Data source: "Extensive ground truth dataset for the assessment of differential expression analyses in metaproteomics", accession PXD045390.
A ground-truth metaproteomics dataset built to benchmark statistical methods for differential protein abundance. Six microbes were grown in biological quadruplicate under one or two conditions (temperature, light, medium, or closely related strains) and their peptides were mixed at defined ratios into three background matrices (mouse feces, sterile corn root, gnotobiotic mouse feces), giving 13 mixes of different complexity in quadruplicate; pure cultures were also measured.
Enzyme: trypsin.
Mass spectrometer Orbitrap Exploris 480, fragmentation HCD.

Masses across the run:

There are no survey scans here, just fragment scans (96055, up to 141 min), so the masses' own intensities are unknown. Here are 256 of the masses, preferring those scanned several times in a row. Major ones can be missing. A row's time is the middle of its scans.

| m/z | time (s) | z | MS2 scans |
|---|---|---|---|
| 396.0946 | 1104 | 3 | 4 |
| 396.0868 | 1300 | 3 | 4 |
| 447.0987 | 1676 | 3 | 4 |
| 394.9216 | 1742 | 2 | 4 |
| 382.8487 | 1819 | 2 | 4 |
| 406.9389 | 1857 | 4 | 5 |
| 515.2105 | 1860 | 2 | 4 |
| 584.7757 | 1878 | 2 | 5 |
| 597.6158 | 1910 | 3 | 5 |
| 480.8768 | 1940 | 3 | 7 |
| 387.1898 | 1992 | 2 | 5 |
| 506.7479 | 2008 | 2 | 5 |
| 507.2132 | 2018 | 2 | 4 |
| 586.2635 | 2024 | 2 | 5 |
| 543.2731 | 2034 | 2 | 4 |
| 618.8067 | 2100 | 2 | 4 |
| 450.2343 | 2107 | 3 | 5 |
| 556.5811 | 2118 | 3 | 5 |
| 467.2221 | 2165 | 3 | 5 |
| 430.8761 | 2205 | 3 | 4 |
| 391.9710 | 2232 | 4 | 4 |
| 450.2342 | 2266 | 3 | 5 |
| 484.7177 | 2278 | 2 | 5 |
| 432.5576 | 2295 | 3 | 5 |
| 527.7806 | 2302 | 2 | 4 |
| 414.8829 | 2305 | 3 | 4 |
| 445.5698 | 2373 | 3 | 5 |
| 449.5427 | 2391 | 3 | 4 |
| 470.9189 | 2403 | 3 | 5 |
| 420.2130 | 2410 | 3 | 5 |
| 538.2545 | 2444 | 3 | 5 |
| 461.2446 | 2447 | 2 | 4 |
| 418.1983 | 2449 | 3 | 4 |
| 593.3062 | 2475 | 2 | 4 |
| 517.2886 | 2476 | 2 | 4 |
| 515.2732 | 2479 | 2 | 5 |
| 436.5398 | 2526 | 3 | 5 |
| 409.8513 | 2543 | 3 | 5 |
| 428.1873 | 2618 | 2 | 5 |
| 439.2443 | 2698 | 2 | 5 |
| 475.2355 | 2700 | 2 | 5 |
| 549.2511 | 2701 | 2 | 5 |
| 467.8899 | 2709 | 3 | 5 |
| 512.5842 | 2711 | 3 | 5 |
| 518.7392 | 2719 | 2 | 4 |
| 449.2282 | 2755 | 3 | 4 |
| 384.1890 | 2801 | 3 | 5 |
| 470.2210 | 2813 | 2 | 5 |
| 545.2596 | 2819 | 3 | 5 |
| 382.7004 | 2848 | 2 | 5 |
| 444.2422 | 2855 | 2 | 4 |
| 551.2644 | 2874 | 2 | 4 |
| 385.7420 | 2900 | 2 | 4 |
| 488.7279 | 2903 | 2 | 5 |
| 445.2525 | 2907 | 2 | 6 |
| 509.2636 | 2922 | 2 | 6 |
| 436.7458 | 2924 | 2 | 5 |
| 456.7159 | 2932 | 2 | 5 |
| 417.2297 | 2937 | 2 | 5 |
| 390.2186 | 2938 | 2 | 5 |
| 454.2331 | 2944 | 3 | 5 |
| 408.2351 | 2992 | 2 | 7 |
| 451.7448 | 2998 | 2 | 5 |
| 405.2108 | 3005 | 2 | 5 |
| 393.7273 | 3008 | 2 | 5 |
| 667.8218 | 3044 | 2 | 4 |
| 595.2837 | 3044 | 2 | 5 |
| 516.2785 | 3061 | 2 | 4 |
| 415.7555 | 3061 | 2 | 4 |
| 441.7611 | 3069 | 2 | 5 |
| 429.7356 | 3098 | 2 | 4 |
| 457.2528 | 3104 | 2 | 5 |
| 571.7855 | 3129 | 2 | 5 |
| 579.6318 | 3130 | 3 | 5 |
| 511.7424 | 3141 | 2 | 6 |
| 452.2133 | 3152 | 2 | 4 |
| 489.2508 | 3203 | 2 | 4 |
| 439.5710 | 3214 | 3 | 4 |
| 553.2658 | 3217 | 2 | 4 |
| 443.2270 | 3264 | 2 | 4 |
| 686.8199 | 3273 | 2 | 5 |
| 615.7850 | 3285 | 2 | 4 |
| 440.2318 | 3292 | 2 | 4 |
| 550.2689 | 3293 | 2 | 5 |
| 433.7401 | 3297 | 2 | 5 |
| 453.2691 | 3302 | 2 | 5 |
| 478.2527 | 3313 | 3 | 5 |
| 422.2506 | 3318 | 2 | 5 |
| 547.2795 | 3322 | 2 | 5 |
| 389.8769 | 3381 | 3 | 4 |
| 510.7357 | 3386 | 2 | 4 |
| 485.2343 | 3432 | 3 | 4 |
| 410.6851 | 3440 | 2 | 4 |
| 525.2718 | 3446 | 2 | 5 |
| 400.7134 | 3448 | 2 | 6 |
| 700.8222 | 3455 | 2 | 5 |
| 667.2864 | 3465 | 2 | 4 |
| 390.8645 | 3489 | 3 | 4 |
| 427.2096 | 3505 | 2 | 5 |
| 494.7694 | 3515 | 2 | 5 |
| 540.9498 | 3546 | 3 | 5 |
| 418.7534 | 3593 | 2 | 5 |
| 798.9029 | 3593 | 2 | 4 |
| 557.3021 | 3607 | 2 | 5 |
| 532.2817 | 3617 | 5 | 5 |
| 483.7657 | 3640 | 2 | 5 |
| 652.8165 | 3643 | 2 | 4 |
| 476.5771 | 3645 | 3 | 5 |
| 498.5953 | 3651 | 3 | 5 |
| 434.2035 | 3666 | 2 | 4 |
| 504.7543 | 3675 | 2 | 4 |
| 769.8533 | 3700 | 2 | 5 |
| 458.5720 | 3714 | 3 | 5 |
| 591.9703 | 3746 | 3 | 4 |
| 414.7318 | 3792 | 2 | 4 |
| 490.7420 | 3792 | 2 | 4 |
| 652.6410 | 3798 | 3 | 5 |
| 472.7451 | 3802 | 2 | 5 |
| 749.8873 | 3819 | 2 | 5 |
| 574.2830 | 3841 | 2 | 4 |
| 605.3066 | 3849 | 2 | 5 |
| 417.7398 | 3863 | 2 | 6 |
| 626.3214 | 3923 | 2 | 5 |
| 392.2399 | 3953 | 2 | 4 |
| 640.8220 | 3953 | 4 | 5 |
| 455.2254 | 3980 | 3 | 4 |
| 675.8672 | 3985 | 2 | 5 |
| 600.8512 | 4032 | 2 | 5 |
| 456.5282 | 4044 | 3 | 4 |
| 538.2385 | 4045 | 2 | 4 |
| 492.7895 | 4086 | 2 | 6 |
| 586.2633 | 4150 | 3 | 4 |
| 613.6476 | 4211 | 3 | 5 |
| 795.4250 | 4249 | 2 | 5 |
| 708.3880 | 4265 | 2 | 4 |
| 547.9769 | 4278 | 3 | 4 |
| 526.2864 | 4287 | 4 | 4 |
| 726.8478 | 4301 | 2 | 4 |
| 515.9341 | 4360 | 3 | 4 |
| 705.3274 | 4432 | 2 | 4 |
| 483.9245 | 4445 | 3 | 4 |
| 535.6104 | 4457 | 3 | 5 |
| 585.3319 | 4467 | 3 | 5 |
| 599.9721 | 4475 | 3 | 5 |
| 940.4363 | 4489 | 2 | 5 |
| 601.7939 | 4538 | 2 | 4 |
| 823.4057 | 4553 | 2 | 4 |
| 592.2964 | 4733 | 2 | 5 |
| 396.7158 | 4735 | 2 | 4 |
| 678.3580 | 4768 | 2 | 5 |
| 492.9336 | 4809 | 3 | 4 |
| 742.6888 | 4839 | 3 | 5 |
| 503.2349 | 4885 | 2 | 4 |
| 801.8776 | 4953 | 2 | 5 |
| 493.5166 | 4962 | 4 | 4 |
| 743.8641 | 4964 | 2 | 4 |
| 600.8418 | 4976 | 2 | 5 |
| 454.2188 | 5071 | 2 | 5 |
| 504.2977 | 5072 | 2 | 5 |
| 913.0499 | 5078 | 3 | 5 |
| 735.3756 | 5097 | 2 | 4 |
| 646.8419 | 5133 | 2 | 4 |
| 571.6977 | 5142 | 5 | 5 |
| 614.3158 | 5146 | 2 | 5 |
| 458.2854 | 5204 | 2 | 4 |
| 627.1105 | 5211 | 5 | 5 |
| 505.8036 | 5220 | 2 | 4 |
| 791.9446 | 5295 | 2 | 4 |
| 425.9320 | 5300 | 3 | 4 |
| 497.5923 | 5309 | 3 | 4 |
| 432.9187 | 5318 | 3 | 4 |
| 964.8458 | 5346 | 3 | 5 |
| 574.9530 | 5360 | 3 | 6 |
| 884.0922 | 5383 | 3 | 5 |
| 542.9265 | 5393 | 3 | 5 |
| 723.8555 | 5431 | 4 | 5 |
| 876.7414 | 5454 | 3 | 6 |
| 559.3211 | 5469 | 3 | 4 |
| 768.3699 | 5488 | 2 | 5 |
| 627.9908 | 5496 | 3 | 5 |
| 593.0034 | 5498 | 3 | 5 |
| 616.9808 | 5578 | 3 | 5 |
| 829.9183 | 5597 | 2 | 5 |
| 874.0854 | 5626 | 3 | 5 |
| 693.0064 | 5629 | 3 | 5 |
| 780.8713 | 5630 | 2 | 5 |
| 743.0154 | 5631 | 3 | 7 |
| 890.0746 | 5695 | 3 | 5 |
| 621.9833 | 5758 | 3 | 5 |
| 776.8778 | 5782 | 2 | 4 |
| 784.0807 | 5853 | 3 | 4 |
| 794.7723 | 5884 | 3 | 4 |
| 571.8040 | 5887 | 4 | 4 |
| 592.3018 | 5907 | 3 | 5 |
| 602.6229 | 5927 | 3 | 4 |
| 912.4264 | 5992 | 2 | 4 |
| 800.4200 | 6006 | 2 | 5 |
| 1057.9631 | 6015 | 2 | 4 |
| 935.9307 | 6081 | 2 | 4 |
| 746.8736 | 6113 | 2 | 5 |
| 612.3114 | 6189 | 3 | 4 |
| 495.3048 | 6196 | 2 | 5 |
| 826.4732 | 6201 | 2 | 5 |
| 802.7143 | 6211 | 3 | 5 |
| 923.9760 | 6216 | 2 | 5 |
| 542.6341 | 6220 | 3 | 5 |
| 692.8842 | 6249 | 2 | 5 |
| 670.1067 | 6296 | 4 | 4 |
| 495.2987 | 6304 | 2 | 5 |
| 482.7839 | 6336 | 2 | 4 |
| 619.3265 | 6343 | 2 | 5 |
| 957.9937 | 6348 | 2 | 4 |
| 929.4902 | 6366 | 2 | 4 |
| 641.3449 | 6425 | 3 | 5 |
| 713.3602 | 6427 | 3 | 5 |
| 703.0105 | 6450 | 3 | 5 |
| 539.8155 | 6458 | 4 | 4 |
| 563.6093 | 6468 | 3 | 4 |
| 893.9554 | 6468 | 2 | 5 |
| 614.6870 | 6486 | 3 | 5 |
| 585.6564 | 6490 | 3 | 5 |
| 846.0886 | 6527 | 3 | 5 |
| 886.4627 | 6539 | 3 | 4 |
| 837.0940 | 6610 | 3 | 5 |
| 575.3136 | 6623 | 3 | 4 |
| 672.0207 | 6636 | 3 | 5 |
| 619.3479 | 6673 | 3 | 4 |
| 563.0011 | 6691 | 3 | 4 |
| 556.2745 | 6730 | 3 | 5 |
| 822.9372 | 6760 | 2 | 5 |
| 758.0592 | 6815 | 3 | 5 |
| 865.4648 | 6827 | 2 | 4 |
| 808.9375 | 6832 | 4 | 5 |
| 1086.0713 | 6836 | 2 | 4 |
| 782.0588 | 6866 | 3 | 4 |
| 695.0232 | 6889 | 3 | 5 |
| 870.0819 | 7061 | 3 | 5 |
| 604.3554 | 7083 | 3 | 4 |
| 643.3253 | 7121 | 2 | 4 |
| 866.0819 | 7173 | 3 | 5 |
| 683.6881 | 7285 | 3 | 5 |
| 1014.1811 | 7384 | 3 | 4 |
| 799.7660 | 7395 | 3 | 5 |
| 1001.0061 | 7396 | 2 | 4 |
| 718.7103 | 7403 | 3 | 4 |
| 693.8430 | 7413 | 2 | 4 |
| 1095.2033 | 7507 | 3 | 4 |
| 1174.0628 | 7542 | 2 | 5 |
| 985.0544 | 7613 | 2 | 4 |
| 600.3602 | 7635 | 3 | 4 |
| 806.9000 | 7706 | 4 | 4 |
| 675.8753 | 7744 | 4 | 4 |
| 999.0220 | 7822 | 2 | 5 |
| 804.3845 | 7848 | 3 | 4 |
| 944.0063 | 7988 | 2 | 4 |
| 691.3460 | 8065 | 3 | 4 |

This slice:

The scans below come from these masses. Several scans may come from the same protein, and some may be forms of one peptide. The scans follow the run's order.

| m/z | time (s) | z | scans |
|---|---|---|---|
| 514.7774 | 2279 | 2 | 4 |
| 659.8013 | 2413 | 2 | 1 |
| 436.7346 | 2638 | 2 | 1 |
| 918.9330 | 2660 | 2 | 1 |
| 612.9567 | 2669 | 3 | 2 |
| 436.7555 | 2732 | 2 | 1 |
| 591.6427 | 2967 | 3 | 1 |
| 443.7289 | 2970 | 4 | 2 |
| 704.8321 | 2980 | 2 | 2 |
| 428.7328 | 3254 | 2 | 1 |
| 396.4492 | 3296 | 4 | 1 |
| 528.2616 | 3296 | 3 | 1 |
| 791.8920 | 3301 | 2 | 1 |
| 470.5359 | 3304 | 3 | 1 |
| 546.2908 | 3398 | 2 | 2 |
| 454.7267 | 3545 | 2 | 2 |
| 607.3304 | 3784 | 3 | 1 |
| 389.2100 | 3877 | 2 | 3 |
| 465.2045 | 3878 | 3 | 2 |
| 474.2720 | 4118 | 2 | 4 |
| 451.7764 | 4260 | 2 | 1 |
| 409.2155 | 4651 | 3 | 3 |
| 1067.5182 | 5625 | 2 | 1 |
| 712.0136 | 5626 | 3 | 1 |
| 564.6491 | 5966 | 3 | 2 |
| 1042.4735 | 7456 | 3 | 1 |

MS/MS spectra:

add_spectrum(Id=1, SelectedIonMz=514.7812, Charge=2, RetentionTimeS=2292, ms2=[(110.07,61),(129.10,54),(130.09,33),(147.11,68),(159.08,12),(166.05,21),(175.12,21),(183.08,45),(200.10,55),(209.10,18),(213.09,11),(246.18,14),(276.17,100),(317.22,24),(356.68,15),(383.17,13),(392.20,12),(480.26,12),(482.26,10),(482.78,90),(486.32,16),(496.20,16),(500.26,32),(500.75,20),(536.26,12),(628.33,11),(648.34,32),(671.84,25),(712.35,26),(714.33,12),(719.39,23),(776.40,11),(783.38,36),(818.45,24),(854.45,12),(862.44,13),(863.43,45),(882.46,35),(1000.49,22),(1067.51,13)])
Peak assignments: [(482.78, "prec-CH4SO^2"), (147.11, "y1"), (129.10, "y1-H2O"), (783.38, "b7"), (882.46, "b8"), (130.09, "y1-NH3"), (500.26, "b4"), (648.34, "b6-CH4SO"), (712.35, "b6"), (818.45, "b8-CH4SO"), (317.22, "y3"), (719.39, "b7-CH4SO"), (356.68, "b6^2"), (246.18, "y2"), (392.20, "b7^2"), (854.45, "y8-H2O")]
Shortlist:
1) RVPM[Oxidation]PDAVK (firm)

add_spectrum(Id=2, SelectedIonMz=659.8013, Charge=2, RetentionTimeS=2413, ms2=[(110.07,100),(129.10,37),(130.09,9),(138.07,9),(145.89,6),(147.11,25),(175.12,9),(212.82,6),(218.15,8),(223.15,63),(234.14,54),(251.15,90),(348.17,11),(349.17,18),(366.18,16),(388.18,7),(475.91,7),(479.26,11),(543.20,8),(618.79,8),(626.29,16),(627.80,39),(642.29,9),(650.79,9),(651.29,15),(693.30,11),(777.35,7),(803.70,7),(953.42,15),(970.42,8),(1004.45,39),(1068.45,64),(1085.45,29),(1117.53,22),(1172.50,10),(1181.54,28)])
Peak assignments: [(110.07, "imm. H"), (251.15, "b2"), (1068.45, "y9"), (223.15, "a2"), (234.14, "y2"), (627.80, "prec-CH4SO^2"), (1004.45, "y9-CH4SO"), (129.10, "y1-H2O"), (1085.45, "b9"), (1181.54, "y10"), (147.11, "y1"), (349.17, "y3"), (366.18, "b3"), (626.29, "b5"), (651.29, "prec-NH3^2"), (953.42, "y8"), (348.17, "b3-H2O"), (693.30, "y6"), (479.26, "b4"), (650.79, "prec-H2O^2"), (130.09, "y1-NH3"), (970.42, "b8")]
Shortlist:
1) HLDIM[Oxidation]TNEDSK (firm)

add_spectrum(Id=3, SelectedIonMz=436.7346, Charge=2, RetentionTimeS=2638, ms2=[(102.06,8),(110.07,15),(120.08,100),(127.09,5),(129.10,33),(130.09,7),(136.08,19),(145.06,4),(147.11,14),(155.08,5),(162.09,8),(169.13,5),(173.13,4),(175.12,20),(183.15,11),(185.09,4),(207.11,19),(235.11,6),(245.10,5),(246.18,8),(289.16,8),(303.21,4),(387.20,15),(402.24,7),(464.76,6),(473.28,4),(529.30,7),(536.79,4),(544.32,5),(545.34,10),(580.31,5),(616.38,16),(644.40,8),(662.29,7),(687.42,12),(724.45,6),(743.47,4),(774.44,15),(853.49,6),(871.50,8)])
Peak assignments: [(129.10, "y1-H2O"), (387.20, "y7^2"), (147.11, "y1"), (246.18, "y2"), (130.09, "y1-NH3"), (529.30, "y5"), (169.13, "a2")]
Shortlist:
1) VPM[Oxidation]PDAVK (good)
Probable co-eluting peptide: FSGSGPSAAELKR, 3+, precursor 436.23. Ions: y1 175.12, b2 235.11, y2 303.21, y4 545.34, y5 616.38, y6 687.42, y7 774.44, y8 871.50

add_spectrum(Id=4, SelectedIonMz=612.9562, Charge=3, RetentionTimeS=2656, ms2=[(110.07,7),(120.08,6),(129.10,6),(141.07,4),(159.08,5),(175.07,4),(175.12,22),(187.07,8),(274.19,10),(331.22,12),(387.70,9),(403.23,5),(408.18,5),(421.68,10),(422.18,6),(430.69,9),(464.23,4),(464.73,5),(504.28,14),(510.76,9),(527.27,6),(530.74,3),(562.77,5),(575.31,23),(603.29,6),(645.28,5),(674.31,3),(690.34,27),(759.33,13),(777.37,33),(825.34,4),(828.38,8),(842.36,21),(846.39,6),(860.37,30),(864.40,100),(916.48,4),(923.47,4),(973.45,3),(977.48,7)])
Peak assignments: [(864.40, "y8"), (777.37, "y7"), (860.37, "b8"), (690.34, "y6"), (575.31, "y5"), (175.12, "y1"), (842.36, "b8-H2O"), (504.28, "y4"), (759.33, "b7"), (421.68, "b8-H2O^2"), (274.19, "y2"), (430.69, "b8^2"), (187.07, "b2"), (977.48, "y9"), (422.18, "b8-NH3^2"), (846.39, "y8-H2O"), (645.28, "b6"), (159.08, "a2"), (403.23, "y3"), (175.07, "int SS"), (973.45, "b9"), (530.74, "b10^2")]
Shortlist:
1) ADNKSENTLSSDATEVR (firm)

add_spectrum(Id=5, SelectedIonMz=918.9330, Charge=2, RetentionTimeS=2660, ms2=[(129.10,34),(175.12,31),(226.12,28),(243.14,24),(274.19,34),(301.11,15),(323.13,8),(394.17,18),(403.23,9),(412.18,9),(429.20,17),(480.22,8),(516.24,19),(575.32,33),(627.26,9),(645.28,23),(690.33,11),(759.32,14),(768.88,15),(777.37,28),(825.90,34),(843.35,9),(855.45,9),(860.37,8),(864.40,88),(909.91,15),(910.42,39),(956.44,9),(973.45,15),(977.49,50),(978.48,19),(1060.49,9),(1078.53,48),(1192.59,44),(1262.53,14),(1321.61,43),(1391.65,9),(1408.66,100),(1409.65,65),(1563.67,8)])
Same neutral mass as scan 4, in a different charge state and at about the same time. Recurring here: scan 4's y1, y2, y3, y5, y6, y7, y8 and y9.
Peak assignments: [(1408.66, "y13"), (864.40, "y8"), (977.49, "y9"), (1078.53, "y10"), (1192.59, "y11"), (1321.61, "y12"), (910.42, "prec-NH3^2"), (274.19, "y2"), (825.90, "y15^2"), (575.32, "y5"), (175.12, "y1"), (777.37, "y7"), (243.14, "int NK"), (645.28, "b6"), (516.24, "b5"), (429.20, "b4"), (973.45, "b9"), (768.88, "y14^2"), (301.11, "b3"), (909.91, "prec-H2O^2"), (1262.53, "b12"), (759.32, "b7"), (690.33, "y6"), (1060.49, "b10"), (403.23, "y3"), (412.18, "b4-NH3"), (843.35, "b8-NH3"), (956.44, "b9-NH3"), (627.26, "b6-H2O"), (1563.67, "b15"), (860.37, "b8")]
Shortlist:
1) ADNKSENTLSSDATEVR (firm)

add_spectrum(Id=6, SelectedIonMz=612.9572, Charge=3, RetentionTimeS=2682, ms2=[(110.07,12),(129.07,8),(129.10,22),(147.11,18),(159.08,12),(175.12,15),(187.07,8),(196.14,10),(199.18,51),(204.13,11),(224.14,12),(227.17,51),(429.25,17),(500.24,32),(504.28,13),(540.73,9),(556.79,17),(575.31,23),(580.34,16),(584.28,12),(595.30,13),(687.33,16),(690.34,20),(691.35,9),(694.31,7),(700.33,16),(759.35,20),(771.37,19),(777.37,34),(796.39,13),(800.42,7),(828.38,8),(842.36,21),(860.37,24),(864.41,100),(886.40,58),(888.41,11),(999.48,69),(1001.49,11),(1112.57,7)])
Same neutral mass as scan 5, in a different charge state and at about the same time. Shared peaks include that scan's b8, y1, y5, y6, y7 and y8.
Peak assignments: [(864.41, "y8"), (777.37, "y7"), (860.37, "b8"), (575.31, "y5"), (842.36, "b8-H2O"), (690.34, "y6"), (175.12, "y1"), (504.28, "y4"), (159.08, "a2"), (187.07, "b2")]
Shortlist:
1) ADNKSENTLSSDATEVR (firm)
Probable co-eluting peptide: ILIDASHANSGK, 2+, precursor 613.33. Ions: y1 147.11, y2 204.13, b2 227.17, y7 700.33, y8 771.37, y9 886.40, y10 999.48, y11 1112.57

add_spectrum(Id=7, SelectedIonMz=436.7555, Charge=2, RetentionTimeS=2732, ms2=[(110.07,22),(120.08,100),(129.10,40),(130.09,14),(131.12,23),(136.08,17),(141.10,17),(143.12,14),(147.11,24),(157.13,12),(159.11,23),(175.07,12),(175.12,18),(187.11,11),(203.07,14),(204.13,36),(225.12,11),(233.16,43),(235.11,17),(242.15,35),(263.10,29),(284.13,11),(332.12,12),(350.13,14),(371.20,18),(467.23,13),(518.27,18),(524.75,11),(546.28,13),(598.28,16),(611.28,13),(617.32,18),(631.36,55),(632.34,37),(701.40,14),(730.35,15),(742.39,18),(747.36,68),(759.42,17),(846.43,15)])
Peak assignments: [(120.08, "imm. F"), (631.36, "y5"), (129.10, "y1-H2O"), (242.15, "b2"), (147.11, "y1"), (110.07, "imm. H"), (518.27, "y4"), (371.20, "y3"), (742.39, "y6-NH3"), (759.42, "y6"), (130.09, "y1-NH3"), (225.12, "b2-NH3")]
Shortlist:
1) IQIFSHK (firm)

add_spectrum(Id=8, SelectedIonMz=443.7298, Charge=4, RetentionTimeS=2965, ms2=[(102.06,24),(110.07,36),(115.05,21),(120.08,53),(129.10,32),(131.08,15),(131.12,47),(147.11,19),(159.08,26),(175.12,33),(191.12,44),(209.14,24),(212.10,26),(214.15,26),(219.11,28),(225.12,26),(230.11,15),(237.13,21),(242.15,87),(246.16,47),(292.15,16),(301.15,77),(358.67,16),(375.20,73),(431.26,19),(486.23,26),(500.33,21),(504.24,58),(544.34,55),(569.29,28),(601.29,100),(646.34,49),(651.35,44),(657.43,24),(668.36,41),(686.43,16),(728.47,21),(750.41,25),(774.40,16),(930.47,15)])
Peak assignments: [(601.29, "y5"), (242.15, "b2"), (301.15, "y5^2"), (375.20, "y3"), (504.24, "y4"), (120.08, "imm. F"), (246.16, "y2"), (110.07, "imm. H"), (175.12, "y1"), (225.12, "b2-NH3"), (486.23, "y4-H2O"), (214.15, "a2"), (102.06, "imm. E"), (292.15, "y5-H2O^2")]
Shortlist:
1) IQIFSHKDTTPEEAR (good)
Probable co-eluting peptide: ASAIIAAAAK, 2+, precursor 443.77. Ions: y1 147.11, b2 159.08, b3 230.11, y5 431.26, y6 544.34, y7 657.43

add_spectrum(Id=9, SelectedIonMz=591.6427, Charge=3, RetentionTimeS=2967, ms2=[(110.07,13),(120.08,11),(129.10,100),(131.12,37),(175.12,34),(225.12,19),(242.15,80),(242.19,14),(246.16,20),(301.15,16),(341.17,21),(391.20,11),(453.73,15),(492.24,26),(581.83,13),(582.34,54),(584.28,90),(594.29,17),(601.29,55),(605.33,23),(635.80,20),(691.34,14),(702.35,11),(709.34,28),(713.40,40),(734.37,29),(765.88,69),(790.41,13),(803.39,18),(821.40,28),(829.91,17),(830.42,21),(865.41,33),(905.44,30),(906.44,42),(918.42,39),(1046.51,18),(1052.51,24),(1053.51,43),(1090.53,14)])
Peak assignments: [(242.15, "b2"), (765.88, "y13^2"), (601.29, "y5"), (918.42, "y8"), (175.12, "y1"), (709.34, "y12^2"), (821.40, "y14-NH3^2"), (246.16, "y2"), (635.80, "y11^2"), (225.12, "b2-NH3"), (1046.51, "y9"), (803.39, "y7"), (829.91, "y14^2"), (301.15, "y5^2"), (110.07, "imm. H"), (120.08, "imm. F")]
Shortlist:
1) IQIFSHKDTTPEEAR picked at isotope +1 (firm)

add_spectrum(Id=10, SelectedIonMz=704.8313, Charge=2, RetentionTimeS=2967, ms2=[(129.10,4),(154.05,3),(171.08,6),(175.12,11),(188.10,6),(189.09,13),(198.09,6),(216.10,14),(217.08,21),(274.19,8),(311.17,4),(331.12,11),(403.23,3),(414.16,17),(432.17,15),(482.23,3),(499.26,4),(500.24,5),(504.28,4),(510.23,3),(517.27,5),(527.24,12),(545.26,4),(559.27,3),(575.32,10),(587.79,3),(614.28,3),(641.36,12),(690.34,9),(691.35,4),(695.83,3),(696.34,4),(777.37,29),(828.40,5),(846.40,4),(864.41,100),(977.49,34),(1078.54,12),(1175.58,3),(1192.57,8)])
Compared with scan 4, the neutral mass is about 428.20 Da lighter. The peaks in common include scan 4's y2, y3, y4, y5, y6, y7, y8 and y9. Moved by the same mass: scan 4's b6 to 217.08 (b2 here), b7 to 331.12 (b3 here), b8 to 432.17 (b4 here).
Peak assignments: [(864.41, "y8"), (977.49, "y9"), (777.37, "y7"), (217.08, "b2"), (414.16, "b4-H2O"), (432.17, "b4"), (216.10, "int NT"), (189.09, "a2"), (1078.54, "y10"), (527.24, "b5-H2O"), (175.12, "y1"), (331.12, "b3"), (575.32, "y5"), (690.34, "y6"), (1192.57, "y11"), (274.19, "y2"), (198.09, "int NT-H2O"), (188.10, "int NT-CO"), (504.28, "y4"), (846.40, "y8-H2O"), (696.34, "prec-H2O^2 13C"), (587.79, "y11-H2O^2"), (695.83, "prec-H2O^2"), (614.28, "b6-H2O"), (403.23, "y3")]
Shortlist:
1) SENTLSSDATEVR (firm)

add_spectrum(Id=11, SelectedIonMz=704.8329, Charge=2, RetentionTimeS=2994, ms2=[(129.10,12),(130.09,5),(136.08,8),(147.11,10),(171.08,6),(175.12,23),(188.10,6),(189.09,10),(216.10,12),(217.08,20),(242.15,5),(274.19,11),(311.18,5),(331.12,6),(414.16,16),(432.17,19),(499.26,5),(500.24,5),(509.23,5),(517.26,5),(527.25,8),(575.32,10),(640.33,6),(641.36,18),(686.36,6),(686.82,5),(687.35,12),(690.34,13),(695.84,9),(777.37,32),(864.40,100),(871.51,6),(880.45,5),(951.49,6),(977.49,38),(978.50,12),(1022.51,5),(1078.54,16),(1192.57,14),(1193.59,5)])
Same precursor as scan 10 and at about the same time. Shared peaks include that scan's y2, y5, y6, y7, y8, y9, y10 and y11.
Peak assignments: [(864.40, "y8"), (977.49, "y9"), (777.37, "y7"), (175.12, "y1"), (217.08, "b2"), (432.17, "b4"), (414.16, "b4-H2O"), (1078.54, "y10"), (1192.57, "y11"), (690.34, "y6"), (216.10, "int NT"), (274.19, "y2"), (189.09, "a2"), (575.32, "y5"), (527.25, "b5-H2O"), (331.12, "b3"), (188.10, "int NT-CO")]
Shortlist:
1) SENTLSSDATEVR (firm)

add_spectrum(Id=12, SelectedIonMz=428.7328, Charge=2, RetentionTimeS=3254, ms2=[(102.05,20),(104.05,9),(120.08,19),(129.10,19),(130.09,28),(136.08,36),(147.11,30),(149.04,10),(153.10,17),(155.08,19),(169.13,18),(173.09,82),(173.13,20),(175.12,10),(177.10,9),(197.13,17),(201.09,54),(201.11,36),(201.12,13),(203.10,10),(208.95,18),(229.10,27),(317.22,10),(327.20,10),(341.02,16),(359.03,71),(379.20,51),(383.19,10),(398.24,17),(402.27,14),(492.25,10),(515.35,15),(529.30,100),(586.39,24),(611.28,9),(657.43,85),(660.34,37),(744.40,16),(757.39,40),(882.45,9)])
Relative to scan 3, the neutral mass is about 16.00 Da lighter. Shared peaks include scan 3's y1 and y5. Moved by the same mass, divided by the ion's charge: that scan's y7^2 to 379.20.
Peak assignments: [(529.30, "y5"), (379.20, "y7^2"), (757.39, "y7"), (660.34, "y6"), (147.11, "y1"), (130.09, "y1-NH3"), (129.10, "y1-H2O"), (169.13, "a2"), (197.13, "b2"), (383.19, "int PDAV"), (317.22, "y3"), (611.28, "b6"), (104.05, "imm. M")]
Shortlist:
1) VPMPDAVK (firm)
Probable co-eluting peptide: AEAALAAIK, 2+, precursor 429.26. Ions: b2 201.09, y4 402.27, y5 515.35, y6 586.39, y7 657.43

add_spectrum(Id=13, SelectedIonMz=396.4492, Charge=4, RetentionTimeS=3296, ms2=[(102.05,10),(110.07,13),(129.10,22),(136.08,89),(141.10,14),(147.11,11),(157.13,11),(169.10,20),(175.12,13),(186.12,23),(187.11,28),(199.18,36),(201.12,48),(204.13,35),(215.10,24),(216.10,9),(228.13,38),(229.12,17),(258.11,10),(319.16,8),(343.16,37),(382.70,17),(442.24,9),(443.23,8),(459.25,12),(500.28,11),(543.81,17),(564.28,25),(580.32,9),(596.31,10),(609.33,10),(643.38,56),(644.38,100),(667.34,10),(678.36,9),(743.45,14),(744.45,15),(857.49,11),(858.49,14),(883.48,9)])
Peak assignments: [(136.08, "imm. Y"), (382.70, "y6^2"), (175.12, "y1"), (110.07, "imm. H"), (459.25, "y3"), (596.31, "y4"), (667.34, "y5"), (258.11, "b2"), (102.05, "a1")]
Shortlist:
1) EQIGEVYPAHFHR (firm)

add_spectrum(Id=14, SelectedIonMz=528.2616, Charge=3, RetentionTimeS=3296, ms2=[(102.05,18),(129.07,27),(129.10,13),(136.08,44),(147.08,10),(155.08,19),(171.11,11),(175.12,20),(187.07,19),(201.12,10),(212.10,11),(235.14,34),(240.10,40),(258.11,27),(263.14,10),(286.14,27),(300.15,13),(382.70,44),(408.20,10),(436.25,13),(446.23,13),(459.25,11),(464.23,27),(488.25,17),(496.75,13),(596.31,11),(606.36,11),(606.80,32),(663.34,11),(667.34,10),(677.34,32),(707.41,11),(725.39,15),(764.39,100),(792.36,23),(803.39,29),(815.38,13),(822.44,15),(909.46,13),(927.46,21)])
The same neutral mass as scan 13, at another charge and at about the same time. The peaks in common include scan 13's b2, y1, y3, y4, y5 and y6^2.
Peak assignments: [(764.39, "y6"), (136.08, "imm. Y"), (382.70, "y6^2"), (240.10, "b2-H2O"), (235.14, "int VY-CO"), (606.80, "y10^2"), (464.23, "y7^2"), (258.11, "b2"), (286.14, "int GEV"), (927.46, "y7"), (175.12, "y1"), (187.07, "int GE"), (102.05, "a1"), (300.15, "int IGE"), (171.11, "int IG"), (596.31, "y4"), (663.34, "y11^2"), (459.25, "y3"), (667.34, "y5"), (263.14, "int VY")]
Shortlist:
1) EQIGEVYPAHFHR (firm)
Probable co-eluting peptide: M[Oxidation]SDTAVAFAK, 2+, precursor 528.75. Ions: y4 436.25, y6 606.36, y7 707.41, y8 822.44, y9 909.46

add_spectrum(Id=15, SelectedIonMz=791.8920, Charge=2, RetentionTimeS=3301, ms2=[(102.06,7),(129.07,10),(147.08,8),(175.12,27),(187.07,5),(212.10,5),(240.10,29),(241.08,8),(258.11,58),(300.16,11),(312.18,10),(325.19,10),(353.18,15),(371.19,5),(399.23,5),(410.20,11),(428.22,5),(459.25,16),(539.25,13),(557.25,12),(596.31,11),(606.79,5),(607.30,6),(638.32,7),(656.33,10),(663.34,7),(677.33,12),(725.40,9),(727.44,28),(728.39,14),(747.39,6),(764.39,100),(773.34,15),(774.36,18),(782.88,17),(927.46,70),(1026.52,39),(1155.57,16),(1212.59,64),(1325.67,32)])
Same neutral mass as scan 13, at another charge and at about the same time. Shared peaks include scan 13's b2, y1, y3 and y4.
Peak assignments: [(764.39, "y6"), (927.46, "y7"), (1212.59, "y10"), (258.11, "b2"), (1026.52, "y8"), (1325.67, "y11"), (240.10, "b2-H2O"), (175.12, "y1"), (782.88, "prec-H2O^2"), (459.25, "y3"), (1155.57, "y9"), (353.18, "b3-H2O"), (539.25, "b5-H2O"), (557.25, "b5"), (300.16, "int IGE"), (596.31, "y4"), (410.20, "b4-H2O"), (312.18, "y2"), (656.33, "b6"), (241.08, "b2-NH3"), (638.32, "b6-H2O"), (663.34, "y11^2"), (102.06, "a1"), (607.30, "y10^2 13C"), (606.79, "y10^2"), (399.23, "int IGEV"), (187.07, "int GE"), (371.19, "b3"), (428.22, "b4")]
Shortlist:
1) EQIGEVYPAHFHR (firm)

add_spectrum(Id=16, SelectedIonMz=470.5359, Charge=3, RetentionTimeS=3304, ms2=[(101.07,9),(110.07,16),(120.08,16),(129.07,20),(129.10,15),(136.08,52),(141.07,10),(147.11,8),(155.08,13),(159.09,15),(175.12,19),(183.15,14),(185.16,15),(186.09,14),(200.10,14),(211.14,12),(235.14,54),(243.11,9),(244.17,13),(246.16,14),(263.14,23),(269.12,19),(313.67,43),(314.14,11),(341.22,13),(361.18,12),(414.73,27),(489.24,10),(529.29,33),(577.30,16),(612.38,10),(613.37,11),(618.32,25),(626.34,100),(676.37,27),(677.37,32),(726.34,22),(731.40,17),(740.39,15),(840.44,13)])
Peak assignments: [(175.12, "y1"), (120.08, "imm. F"), (110.07, "imm. H"), (246.16, "y2"), (361.18, "y3")]
Shortlist:
1) NSGMFM[Oxidation]DIHDAR (tentative)
2) NSGM[Oxidation]FMDIHDAR (speculative)
Localization is not certain.
Probable co-eluting peptide: AGANPPWAR, 2+, precursor 470.24. Ions: b2 129.07, b3 200.10, y4 529.29, y5 626.34, y6 740.39

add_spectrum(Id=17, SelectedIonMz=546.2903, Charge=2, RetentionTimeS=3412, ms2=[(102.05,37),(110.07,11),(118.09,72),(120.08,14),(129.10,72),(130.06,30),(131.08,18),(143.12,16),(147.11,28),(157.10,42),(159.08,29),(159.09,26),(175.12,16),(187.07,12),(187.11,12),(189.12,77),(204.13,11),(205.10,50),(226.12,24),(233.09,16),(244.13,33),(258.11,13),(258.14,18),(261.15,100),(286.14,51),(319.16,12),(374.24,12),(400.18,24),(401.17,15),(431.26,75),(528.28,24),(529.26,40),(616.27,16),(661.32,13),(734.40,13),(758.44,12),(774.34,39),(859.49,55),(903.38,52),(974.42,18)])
Peak assignments: [(129.10, "y1-H2O"), (859.49, "y8"), (205.10, "a2"), (102.05, "imm. E"), (147.11, "y1"), (233.09, "b2"), (758.44, "y7")]
Shortlist:
1) TMTNAELIAK (good)

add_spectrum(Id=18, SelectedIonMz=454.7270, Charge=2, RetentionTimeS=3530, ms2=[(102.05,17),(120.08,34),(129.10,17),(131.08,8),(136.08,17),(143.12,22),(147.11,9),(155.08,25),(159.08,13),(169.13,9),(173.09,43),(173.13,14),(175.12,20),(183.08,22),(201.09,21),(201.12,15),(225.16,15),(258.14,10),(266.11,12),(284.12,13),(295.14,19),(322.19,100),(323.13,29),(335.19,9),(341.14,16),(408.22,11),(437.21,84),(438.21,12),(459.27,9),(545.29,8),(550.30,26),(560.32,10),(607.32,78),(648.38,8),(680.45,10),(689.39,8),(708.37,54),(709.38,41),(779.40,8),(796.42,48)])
Peak assignments: [(322.19, "y2"), (437.21, "y3"), (607.32, "y5"), (708.37, "y6"), (173.09, "a2"), (120.08, "imm. F"), (550.30, "y4"), (183.08, "b2-H2O"), (201.09, "b2"), (175.12, "y1"), (102.05, "a1"), (341.14, "b4-H2O"), (159.08, "int TG"), (284.12, "b3-H2O"), (131.08, "int TG-CO"), (779.40, "y7")]
Shortlist:
1) EATGIDFR (firm)

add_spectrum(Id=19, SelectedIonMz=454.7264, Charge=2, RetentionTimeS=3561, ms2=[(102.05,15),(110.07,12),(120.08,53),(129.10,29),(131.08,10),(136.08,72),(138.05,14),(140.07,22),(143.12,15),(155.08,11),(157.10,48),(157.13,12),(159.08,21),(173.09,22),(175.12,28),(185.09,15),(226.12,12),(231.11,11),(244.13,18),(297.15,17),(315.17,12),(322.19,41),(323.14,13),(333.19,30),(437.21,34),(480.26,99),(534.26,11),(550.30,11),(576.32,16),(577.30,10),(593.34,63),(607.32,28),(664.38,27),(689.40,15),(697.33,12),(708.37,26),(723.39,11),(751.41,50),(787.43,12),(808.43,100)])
The same precursor as scan 18. The peaks in common include that scan's y1, y2, y3, y4, y5 and y6.
Peak assignments: [(120.08, "imm. F"), (322.19, "y2"), (437.21, "y3"), (607.32, "y5"), (175.12, "y1"), (708.37, "y6"), (173.09, "a2"), (102.05, "a1"), (550.30, "y4")]
Shortlist:
1) EATGIDFR (firm)
Probable co-eluting peptide: VGSAIFGTR, 2+, precursor 454.25. Ions: b2 157.10, b3 244.13, b4 315.17, y3 333.19, y4 480.26, y5 593.34, y6 664.38, y7 751.41, y8 808.43

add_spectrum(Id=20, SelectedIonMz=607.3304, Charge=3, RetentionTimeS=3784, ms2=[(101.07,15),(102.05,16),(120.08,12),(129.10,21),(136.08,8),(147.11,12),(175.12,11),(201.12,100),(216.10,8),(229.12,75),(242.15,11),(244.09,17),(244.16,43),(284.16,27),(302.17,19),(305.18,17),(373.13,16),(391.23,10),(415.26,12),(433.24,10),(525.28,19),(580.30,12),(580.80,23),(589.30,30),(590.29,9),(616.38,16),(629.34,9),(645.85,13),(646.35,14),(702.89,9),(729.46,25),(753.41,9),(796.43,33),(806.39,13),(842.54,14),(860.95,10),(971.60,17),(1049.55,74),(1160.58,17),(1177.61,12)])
Peak assignments: [(201.12, "a2"), (229.12, "b2"), (1049.55, "y9"), (244.16, "y2"), (796.43, "y14^2"), (284.16, "int STL-H2O"), (580.80, "y10-NH3^2"), (129.10, "y1-H2O"), (525.28, "y9^2"), (302.17, "int STL"), (1160.58, "y10-NH3"), (102.05, "imm. E"), (101.07, "imm. Q"), (646.35, "y11^2 13C"), (645.85, "y11^2"), (1177.61, "y10"), (120.08, "imm. F"), (415.26, "int STLI"), (147.11, "y1"), (580.30, "y10-H2O^2"), (242.15, "int IQ"), (433.24, "y7^2"), (860.95, "y15^2"), (391.23, "y3"), (753.41, "b7-H2O"), (629.34, "y5")]
Shortlist:
1) VESTLIQPSHVTHFPK (firm)

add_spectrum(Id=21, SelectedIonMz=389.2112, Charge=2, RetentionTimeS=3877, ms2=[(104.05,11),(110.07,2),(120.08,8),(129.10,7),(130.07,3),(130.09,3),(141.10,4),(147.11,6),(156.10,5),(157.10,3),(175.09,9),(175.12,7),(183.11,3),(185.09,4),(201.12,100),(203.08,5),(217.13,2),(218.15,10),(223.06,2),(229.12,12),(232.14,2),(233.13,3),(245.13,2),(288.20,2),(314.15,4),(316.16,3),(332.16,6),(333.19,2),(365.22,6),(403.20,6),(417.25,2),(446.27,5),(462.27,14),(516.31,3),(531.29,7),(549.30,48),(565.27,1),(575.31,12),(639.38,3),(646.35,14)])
Peak assignments: [(201.12, "a2"), (549.30, "y5"), (462.27, "y4"), (229.12, "b2"), (218.15, "y2"), (120.08, "imm. F"), (531.29, "y5-H2O"), (129.10, "y1-H2O"), (147.11, "y1"), (365.22, "y3"), (403.20, "int SPFA"), (185.09, "int SP"), (157.10, "int SP-CO"), (316.16, "int PFA"), (130.09, "y1-NH3"), (245.13, "int PF"), (217.13, "int PF-CO")]
Shortlist:
1) DISPFAK (good)

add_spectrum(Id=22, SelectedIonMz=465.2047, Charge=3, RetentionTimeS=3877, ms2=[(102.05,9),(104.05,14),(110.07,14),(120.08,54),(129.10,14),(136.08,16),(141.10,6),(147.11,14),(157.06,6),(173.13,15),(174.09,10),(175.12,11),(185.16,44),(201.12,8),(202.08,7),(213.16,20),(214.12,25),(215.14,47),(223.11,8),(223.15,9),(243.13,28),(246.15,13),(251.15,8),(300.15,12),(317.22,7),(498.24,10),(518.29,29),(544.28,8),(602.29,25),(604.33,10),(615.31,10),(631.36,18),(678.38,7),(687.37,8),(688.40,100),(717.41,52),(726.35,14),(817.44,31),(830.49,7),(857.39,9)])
Peak assignments: [(120.08, "imm. F"), (110.07, "imm. H"), (726.35, "y6"), (104.05, "imm. M"), (246.15, "y2"), (175.12, "y1"), (174.09, "a2"), (498.24, "y4"), (857.39, "y7"), (202.08, "b2")]
Shortlist:
1) NSGMFMDIHDAR (firm)
Probable co-eluting peptide: VILEGTGLK, 2+, precursor 465.29. Ions: y1 147.11, b2 213.16, y3 317.22, y6 604.33, y7 717.41, y8 830.49

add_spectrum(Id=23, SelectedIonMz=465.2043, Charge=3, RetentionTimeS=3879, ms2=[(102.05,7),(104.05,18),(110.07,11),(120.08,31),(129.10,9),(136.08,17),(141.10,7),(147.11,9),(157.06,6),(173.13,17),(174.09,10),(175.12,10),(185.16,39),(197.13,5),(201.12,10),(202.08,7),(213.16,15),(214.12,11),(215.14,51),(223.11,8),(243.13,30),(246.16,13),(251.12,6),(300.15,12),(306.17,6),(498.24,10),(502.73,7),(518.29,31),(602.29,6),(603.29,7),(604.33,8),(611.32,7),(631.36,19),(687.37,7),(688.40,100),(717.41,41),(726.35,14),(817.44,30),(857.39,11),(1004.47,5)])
The same precursor as scan 22 and at about the same time. Recurring here: scan 22's b2, y1, y2, y4, y6 and y7.
Peak assignments: [(120.08, "imm. F"), (104.05, "imm. M"), (726.35, "y6"), (246.16, "y2"), (857.39, "y7"), (110.07, "imm. H"), (175.12, "y1"), (498.24, "y4"), (174.09, "a2"), (202.08, "b2"), (502.73, "y8^2"), (611.32, "y5"), (306.17, "y5^2"), (1004.47, "y8")]
Shortlist:
1) NSGMFMDIHDAR (firm)

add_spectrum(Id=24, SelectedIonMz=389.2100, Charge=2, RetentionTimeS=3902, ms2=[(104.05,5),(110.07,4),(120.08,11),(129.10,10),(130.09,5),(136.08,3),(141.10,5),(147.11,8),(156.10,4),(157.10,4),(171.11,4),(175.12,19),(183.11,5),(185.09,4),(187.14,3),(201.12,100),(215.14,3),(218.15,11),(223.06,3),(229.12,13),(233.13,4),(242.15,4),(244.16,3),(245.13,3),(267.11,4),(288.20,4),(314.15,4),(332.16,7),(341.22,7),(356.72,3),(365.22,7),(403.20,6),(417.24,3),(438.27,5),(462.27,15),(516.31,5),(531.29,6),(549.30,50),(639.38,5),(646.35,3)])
The same precursor as scan 21 and at about the same time. Shared peaks include scan 21's b2, y1, y2, y3, y4 and y5.
Peak assignments: [(201.12, "a2"), (549.30, "y5"), (462.27, "y4"), (229.12, "b2"), (218.15, "y2"), (120.08, "imm. F"), (129.10, "y1-H2O"), (147.11, "y1"), (332.16, "int SPF"), (365.22, "y3"), (531.29, "y5-H2O"), (403.20, "int SPFA"), (130.09, "y1-NH3"), (314.15, "int SPF-H2O"), (185.09, "int SP"), (157.10, "int SP-CO"), (245.13, "int PF")]
Shortlist:
1) DISPFAK (good)

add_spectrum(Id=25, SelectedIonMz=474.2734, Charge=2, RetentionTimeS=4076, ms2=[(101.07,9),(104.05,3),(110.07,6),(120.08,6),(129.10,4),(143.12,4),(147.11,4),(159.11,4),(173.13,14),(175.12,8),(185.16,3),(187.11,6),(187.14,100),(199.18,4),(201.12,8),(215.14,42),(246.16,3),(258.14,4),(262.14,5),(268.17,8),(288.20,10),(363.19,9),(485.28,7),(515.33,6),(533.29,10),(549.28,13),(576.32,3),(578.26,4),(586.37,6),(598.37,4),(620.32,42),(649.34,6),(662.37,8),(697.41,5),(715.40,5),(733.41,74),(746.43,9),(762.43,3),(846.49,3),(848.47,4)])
Peak assignments: [(187.14, "a2"), (733.41, "y7"), (215.14, "b2"), (620.32, "y6"), (173.13, "int IS-CO"), (533.29, "y5"), (363.19, "y3"), (201.12, "int IS"), (262.14, "y2"), (715.40, "y7-H2O"), (147.11, "y1"), (258.14, "y5-H2O^2"), (129.10, "y1-H2O"), (846.49, "y8")]
Shortlist:
1) TLISGLTDK (firm)

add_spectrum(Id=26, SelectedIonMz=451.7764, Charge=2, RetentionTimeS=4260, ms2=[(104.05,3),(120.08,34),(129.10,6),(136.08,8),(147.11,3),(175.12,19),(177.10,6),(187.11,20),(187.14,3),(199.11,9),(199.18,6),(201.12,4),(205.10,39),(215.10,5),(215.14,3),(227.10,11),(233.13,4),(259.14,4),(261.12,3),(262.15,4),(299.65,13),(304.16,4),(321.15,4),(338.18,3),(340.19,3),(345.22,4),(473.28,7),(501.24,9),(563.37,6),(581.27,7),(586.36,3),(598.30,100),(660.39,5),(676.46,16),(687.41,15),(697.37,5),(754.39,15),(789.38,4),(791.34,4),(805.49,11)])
Peak assignments: [(120.08, "imm. F"), (175.12, "y1"), (676.46, "y5"), (805.49, "y6"), (227.10, "b2"), (199.11, "a2"), (563.37, "y4"), (340.19, "b3")]
Shortlist:
1) PELFLKR (tentative)
2) PELFRLK (speculative)
Another sequence also explains some of the peaks.

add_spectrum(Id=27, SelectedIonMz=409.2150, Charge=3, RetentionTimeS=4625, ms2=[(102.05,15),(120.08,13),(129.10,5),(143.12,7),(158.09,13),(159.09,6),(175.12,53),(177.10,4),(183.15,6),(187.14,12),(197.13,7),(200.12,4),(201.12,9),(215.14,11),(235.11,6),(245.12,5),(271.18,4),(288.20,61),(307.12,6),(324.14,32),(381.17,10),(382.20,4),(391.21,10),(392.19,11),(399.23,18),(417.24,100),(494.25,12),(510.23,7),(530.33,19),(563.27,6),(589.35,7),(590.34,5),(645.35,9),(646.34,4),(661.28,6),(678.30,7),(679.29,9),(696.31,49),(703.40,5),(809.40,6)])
Peak assignments: [(417.24, "y3"), (288.20, "y2"), (175.12, "y1"), (696.31, "b6"), (324.14, "b2"), (530.33, "y4"), (399.23, "y3-H2O"), (102.05, "imm. E"), (158.09, "y1-NH3"), (494.25, "b4"), (381.17, "b3"), (645.35, "y5"), (201.12, "int LS"), (678.30, "b6-H2O"), (563.27, "b5-H2O"), (159.09, "imm. W"), (809.40, "b7"), (271.18, "y2-NH3"), (200.12, "y3-H2O^2")]
Shortlist:
1) WHGLSDIELR (firm)

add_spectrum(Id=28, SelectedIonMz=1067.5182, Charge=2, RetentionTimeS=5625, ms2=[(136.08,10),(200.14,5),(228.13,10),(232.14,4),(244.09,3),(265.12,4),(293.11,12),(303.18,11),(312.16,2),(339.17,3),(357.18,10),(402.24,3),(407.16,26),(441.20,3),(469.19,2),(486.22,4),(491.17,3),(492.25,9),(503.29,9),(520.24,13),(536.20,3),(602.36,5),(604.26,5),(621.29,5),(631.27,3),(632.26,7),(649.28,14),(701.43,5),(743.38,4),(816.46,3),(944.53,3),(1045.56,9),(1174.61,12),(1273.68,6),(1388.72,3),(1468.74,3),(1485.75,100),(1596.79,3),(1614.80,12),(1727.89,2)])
Peak assignments: [(1485.75, "y14"), (407.16, "b3"), (649.28, "b5"), (520.24, "b4"), (1174.61, "y11"), (293.11, "b2"), (1614.80, "y15"), (303.18, "y3"), (136.08, "imm. Y"), (357.18, "int ENL"), (228.13, "int NL"), (492.25, "a4"), (1045.56, "y10"), (503.29, "y5"), (632.26, "b5-NH3"), (1273.68, "y12"), (701.43, "y7"), (602.36, "y6"), (200.14, "int NL-CO"), (621.29, "a5"), (743.38, "y14^2"), (232.14, "y2"), (486.22, "int ENLE"), (265.12, "a2"), (816.46, "y8"), (441.20, "int EPDV"), (244.09, "int EN"), (402.24, "y4"), (339.17, "int ENL-H2O"), (631.27, "b5-H2O"), (1468.74, "y14-NH3"), (1596.79, "y15-H2O"), (312.16, "int PDV"), (1727.89, "y16")]
Shortlist:
1) YENLEPDVETQDVVTVAGR (firm)

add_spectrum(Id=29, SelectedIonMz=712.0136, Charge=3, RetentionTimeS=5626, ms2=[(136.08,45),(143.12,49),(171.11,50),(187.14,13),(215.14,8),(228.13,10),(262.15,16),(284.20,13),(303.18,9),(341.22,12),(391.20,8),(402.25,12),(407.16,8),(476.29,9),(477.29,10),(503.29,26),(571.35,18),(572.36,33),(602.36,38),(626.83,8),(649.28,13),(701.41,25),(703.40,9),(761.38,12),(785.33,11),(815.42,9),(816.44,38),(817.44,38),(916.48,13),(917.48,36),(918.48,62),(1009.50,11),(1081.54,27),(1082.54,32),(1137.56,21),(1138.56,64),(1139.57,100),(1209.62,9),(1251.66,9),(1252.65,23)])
Same neutral mass as scan 28, at another charge and at about the same time. The peaks in common include scan 28's b3, b5, y3, y4, y5 and y6.
Peak assignments: [(136.08, "imm. Y"), (602.36, "y6"), (503.29, "y5"), (649.28, "b5"), (402.25, "y4"), (303.18, "y3"), (407.16, "b3")]
Shortlist:
1) YENLEPDVETQDVVTVAGR (good)

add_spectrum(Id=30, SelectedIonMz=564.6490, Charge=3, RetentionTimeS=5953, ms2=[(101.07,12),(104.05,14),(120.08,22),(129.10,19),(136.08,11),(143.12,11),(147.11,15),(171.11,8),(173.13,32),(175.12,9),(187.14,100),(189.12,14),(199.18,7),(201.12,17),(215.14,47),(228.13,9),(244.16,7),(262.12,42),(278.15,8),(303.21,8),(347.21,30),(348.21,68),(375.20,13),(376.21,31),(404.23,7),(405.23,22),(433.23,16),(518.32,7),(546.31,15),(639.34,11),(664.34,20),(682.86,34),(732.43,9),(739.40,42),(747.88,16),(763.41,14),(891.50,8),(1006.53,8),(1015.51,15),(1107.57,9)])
Compared with scan 25, the neutral mass is about 744.39 Da heavier. Recurring here: scan 25's b2. Moved by the same mass: that scan's y1 to 891.50 (y7 here), y2 to 1006.53 (y8 here), y3 to 1107.57 (y9 here).
Peak assignments: [(187.14, "a2"), (215.14, "b2"), (739.40, "y13^2"), (682.86, "y12^2"), (120.08, "imm. F"), (664.34, "y5"), (763.41, "y6"), (639.34, "y11^2"), (175.12, "y1"), (1107.57, "y9"), (1006.53, "y8"), (891.50, "y7")]
Shortlist:
1) TLISGLTDKVFEVNR (firm)

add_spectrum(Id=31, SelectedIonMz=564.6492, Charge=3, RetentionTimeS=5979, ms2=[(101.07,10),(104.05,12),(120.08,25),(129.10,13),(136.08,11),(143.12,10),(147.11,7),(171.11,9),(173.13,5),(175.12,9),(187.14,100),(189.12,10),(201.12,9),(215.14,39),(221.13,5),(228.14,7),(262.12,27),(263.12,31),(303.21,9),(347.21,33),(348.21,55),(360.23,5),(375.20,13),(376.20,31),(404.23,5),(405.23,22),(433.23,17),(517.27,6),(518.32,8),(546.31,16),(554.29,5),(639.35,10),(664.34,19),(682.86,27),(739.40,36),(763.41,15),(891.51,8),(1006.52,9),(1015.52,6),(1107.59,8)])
Same precursor as scan 30 and at about the same time. Shared peaks include that scan's y5, y6, y7, y8, y9, y11^2, y12^2 and y13^2.
Peak assignments: [(187.14, "a2"), (215.14, "b2"), (739.40, "y13^2"), (682.86, "y12^2"), (120.08, "imm. F"), (664.34, "y5"), (763.41, "y6"), (143.12, "int GL-CO"), (639.35, "y11^2"), (175.12, "y1"), (171.11, "int GL"), (201.12, "int IS"), (1006.52, "y8"), (1107.59, "y9"), (891.51, "y7"), (517.27, "y4"), (554.29, "y9^2"), (173.13, "int IS-CO")]
Shortlist:
1) TLISGLTDKVFEVNR (firm)

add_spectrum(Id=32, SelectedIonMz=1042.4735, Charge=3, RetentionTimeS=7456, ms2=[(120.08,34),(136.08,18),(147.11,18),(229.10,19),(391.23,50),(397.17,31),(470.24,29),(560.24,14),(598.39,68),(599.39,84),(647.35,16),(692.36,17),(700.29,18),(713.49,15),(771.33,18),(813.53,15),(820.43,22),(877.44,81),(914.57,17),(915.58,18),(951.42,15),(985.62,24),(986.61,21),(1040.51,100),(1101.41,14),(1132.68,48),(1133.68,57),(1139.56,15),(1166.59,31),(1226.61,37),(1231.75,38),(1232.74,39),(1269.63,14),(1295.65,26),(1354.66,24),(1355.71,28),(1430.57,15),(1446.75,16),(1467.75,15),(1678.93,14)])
Peak assignments: [(1040.51, "y10"), (877.44, "y9"), (391.23, "y3"), (1226.61, "y12"), (120.08, "imm. F"), (470.24, "int PMLQ"), (1354.66, "y13"), (820.43, "y8"), (136.08, "imm. Y"), (147.11, "y1"), (692.36, "y6"), (1430.57, "b12"), (1467.75, "y14"), (1139.56, "y11"), (1101.41, "b9")]
Shortlist:
1) FMENDGFMEVETPMLQSVYGGATAEPFK (good)

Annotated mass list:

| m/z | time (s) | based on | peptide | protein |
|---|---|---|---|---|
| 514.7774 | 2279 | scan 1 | RVPM[Oxidation]PDAVK | lysS |
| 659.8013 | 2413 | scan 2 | HLDIM[Oxidation]TNEDSK | lysS |
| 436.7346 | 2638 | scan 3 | VPM[Oxidation]PDAVK | lysS |
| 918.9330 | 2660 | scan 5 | ADNKSENTLSSDATEVR | lysS |
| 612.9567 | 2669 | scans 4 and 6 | ADNKSENTLSSDATEVR | lysS |
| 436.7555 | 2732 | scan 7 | IQIFSHK | lysS |
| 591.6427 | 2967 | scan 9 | IQIFSHKDTTPEEAR picked at isotope +1 | lysS |
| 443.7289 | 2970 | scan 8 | IQIFSHKDTTPEEAR | lysS |
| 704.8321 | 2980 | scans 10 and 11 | SENTLSSDATEVR | lysS |
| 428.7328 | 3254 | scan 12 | VPMPDAVK | lysS |
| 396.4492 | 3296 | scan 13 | EQIGEVYPAHFHR | lysS |
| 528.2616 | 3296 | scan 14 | EQIGEVYPAHFHR | lysS |
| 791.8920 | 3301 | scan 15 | EQIGEVYPAHFHR | lysS |
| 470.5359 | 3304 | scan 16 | NSGMFM[Oxidation]DIHDAR (site uncertain) | lysS |
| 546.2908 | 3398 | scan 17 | TMTNAELIAK | lysS |
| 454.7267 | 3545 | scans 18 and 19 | EATGIDFR | lysS |
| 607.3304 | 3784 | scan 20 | VESTLIQPSHVTHFPK | lysS |
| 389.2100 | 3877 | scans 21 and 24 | DISPFAK | lysS |
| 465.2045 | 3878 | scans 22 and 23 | NSGMFMDIHDAR | lysS |
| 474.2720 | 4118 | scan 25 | TLISGLTDK | lysS |
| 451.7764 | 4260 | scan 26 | PELFLKR (uncertain) | lysS, if the peptide is right |
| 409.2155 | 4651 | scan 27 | WHGLSDIELR | lysS |
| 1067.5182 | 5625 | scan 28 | YENLEPDVETQDVVTVAGR | lysS |
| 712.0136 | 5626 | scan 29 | YENLEPDVETQDVVTVAGR | lysS |
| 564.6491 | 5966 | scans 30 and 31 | TLISGLTDKVFEVNR | lysS |
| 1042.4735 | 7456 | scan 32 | FMENDGFMEVETPMLQSVYGGATAEPFK | lysS |

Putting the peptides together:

- Scans 1, 2, 3, 4, 5, 6, 7, 8, 9, 10, 11, 12, 13, 14, 15, 16, 17, 18, 19, 20, 21, 22, 23, 24, 25, 27, 28, 29, 30, 31 and 32: 18 peptides of Lysine--tRNA ligase (lysS, Q1MBK9, Rhizobium johnstonii). These scans cover residues 2-18, 27-68, 74-85, 88-102, 149-158, 163-173, 189-216, 239-253, 319-335 and 372-394 of its 498 residues. Scan 26 may belong here too.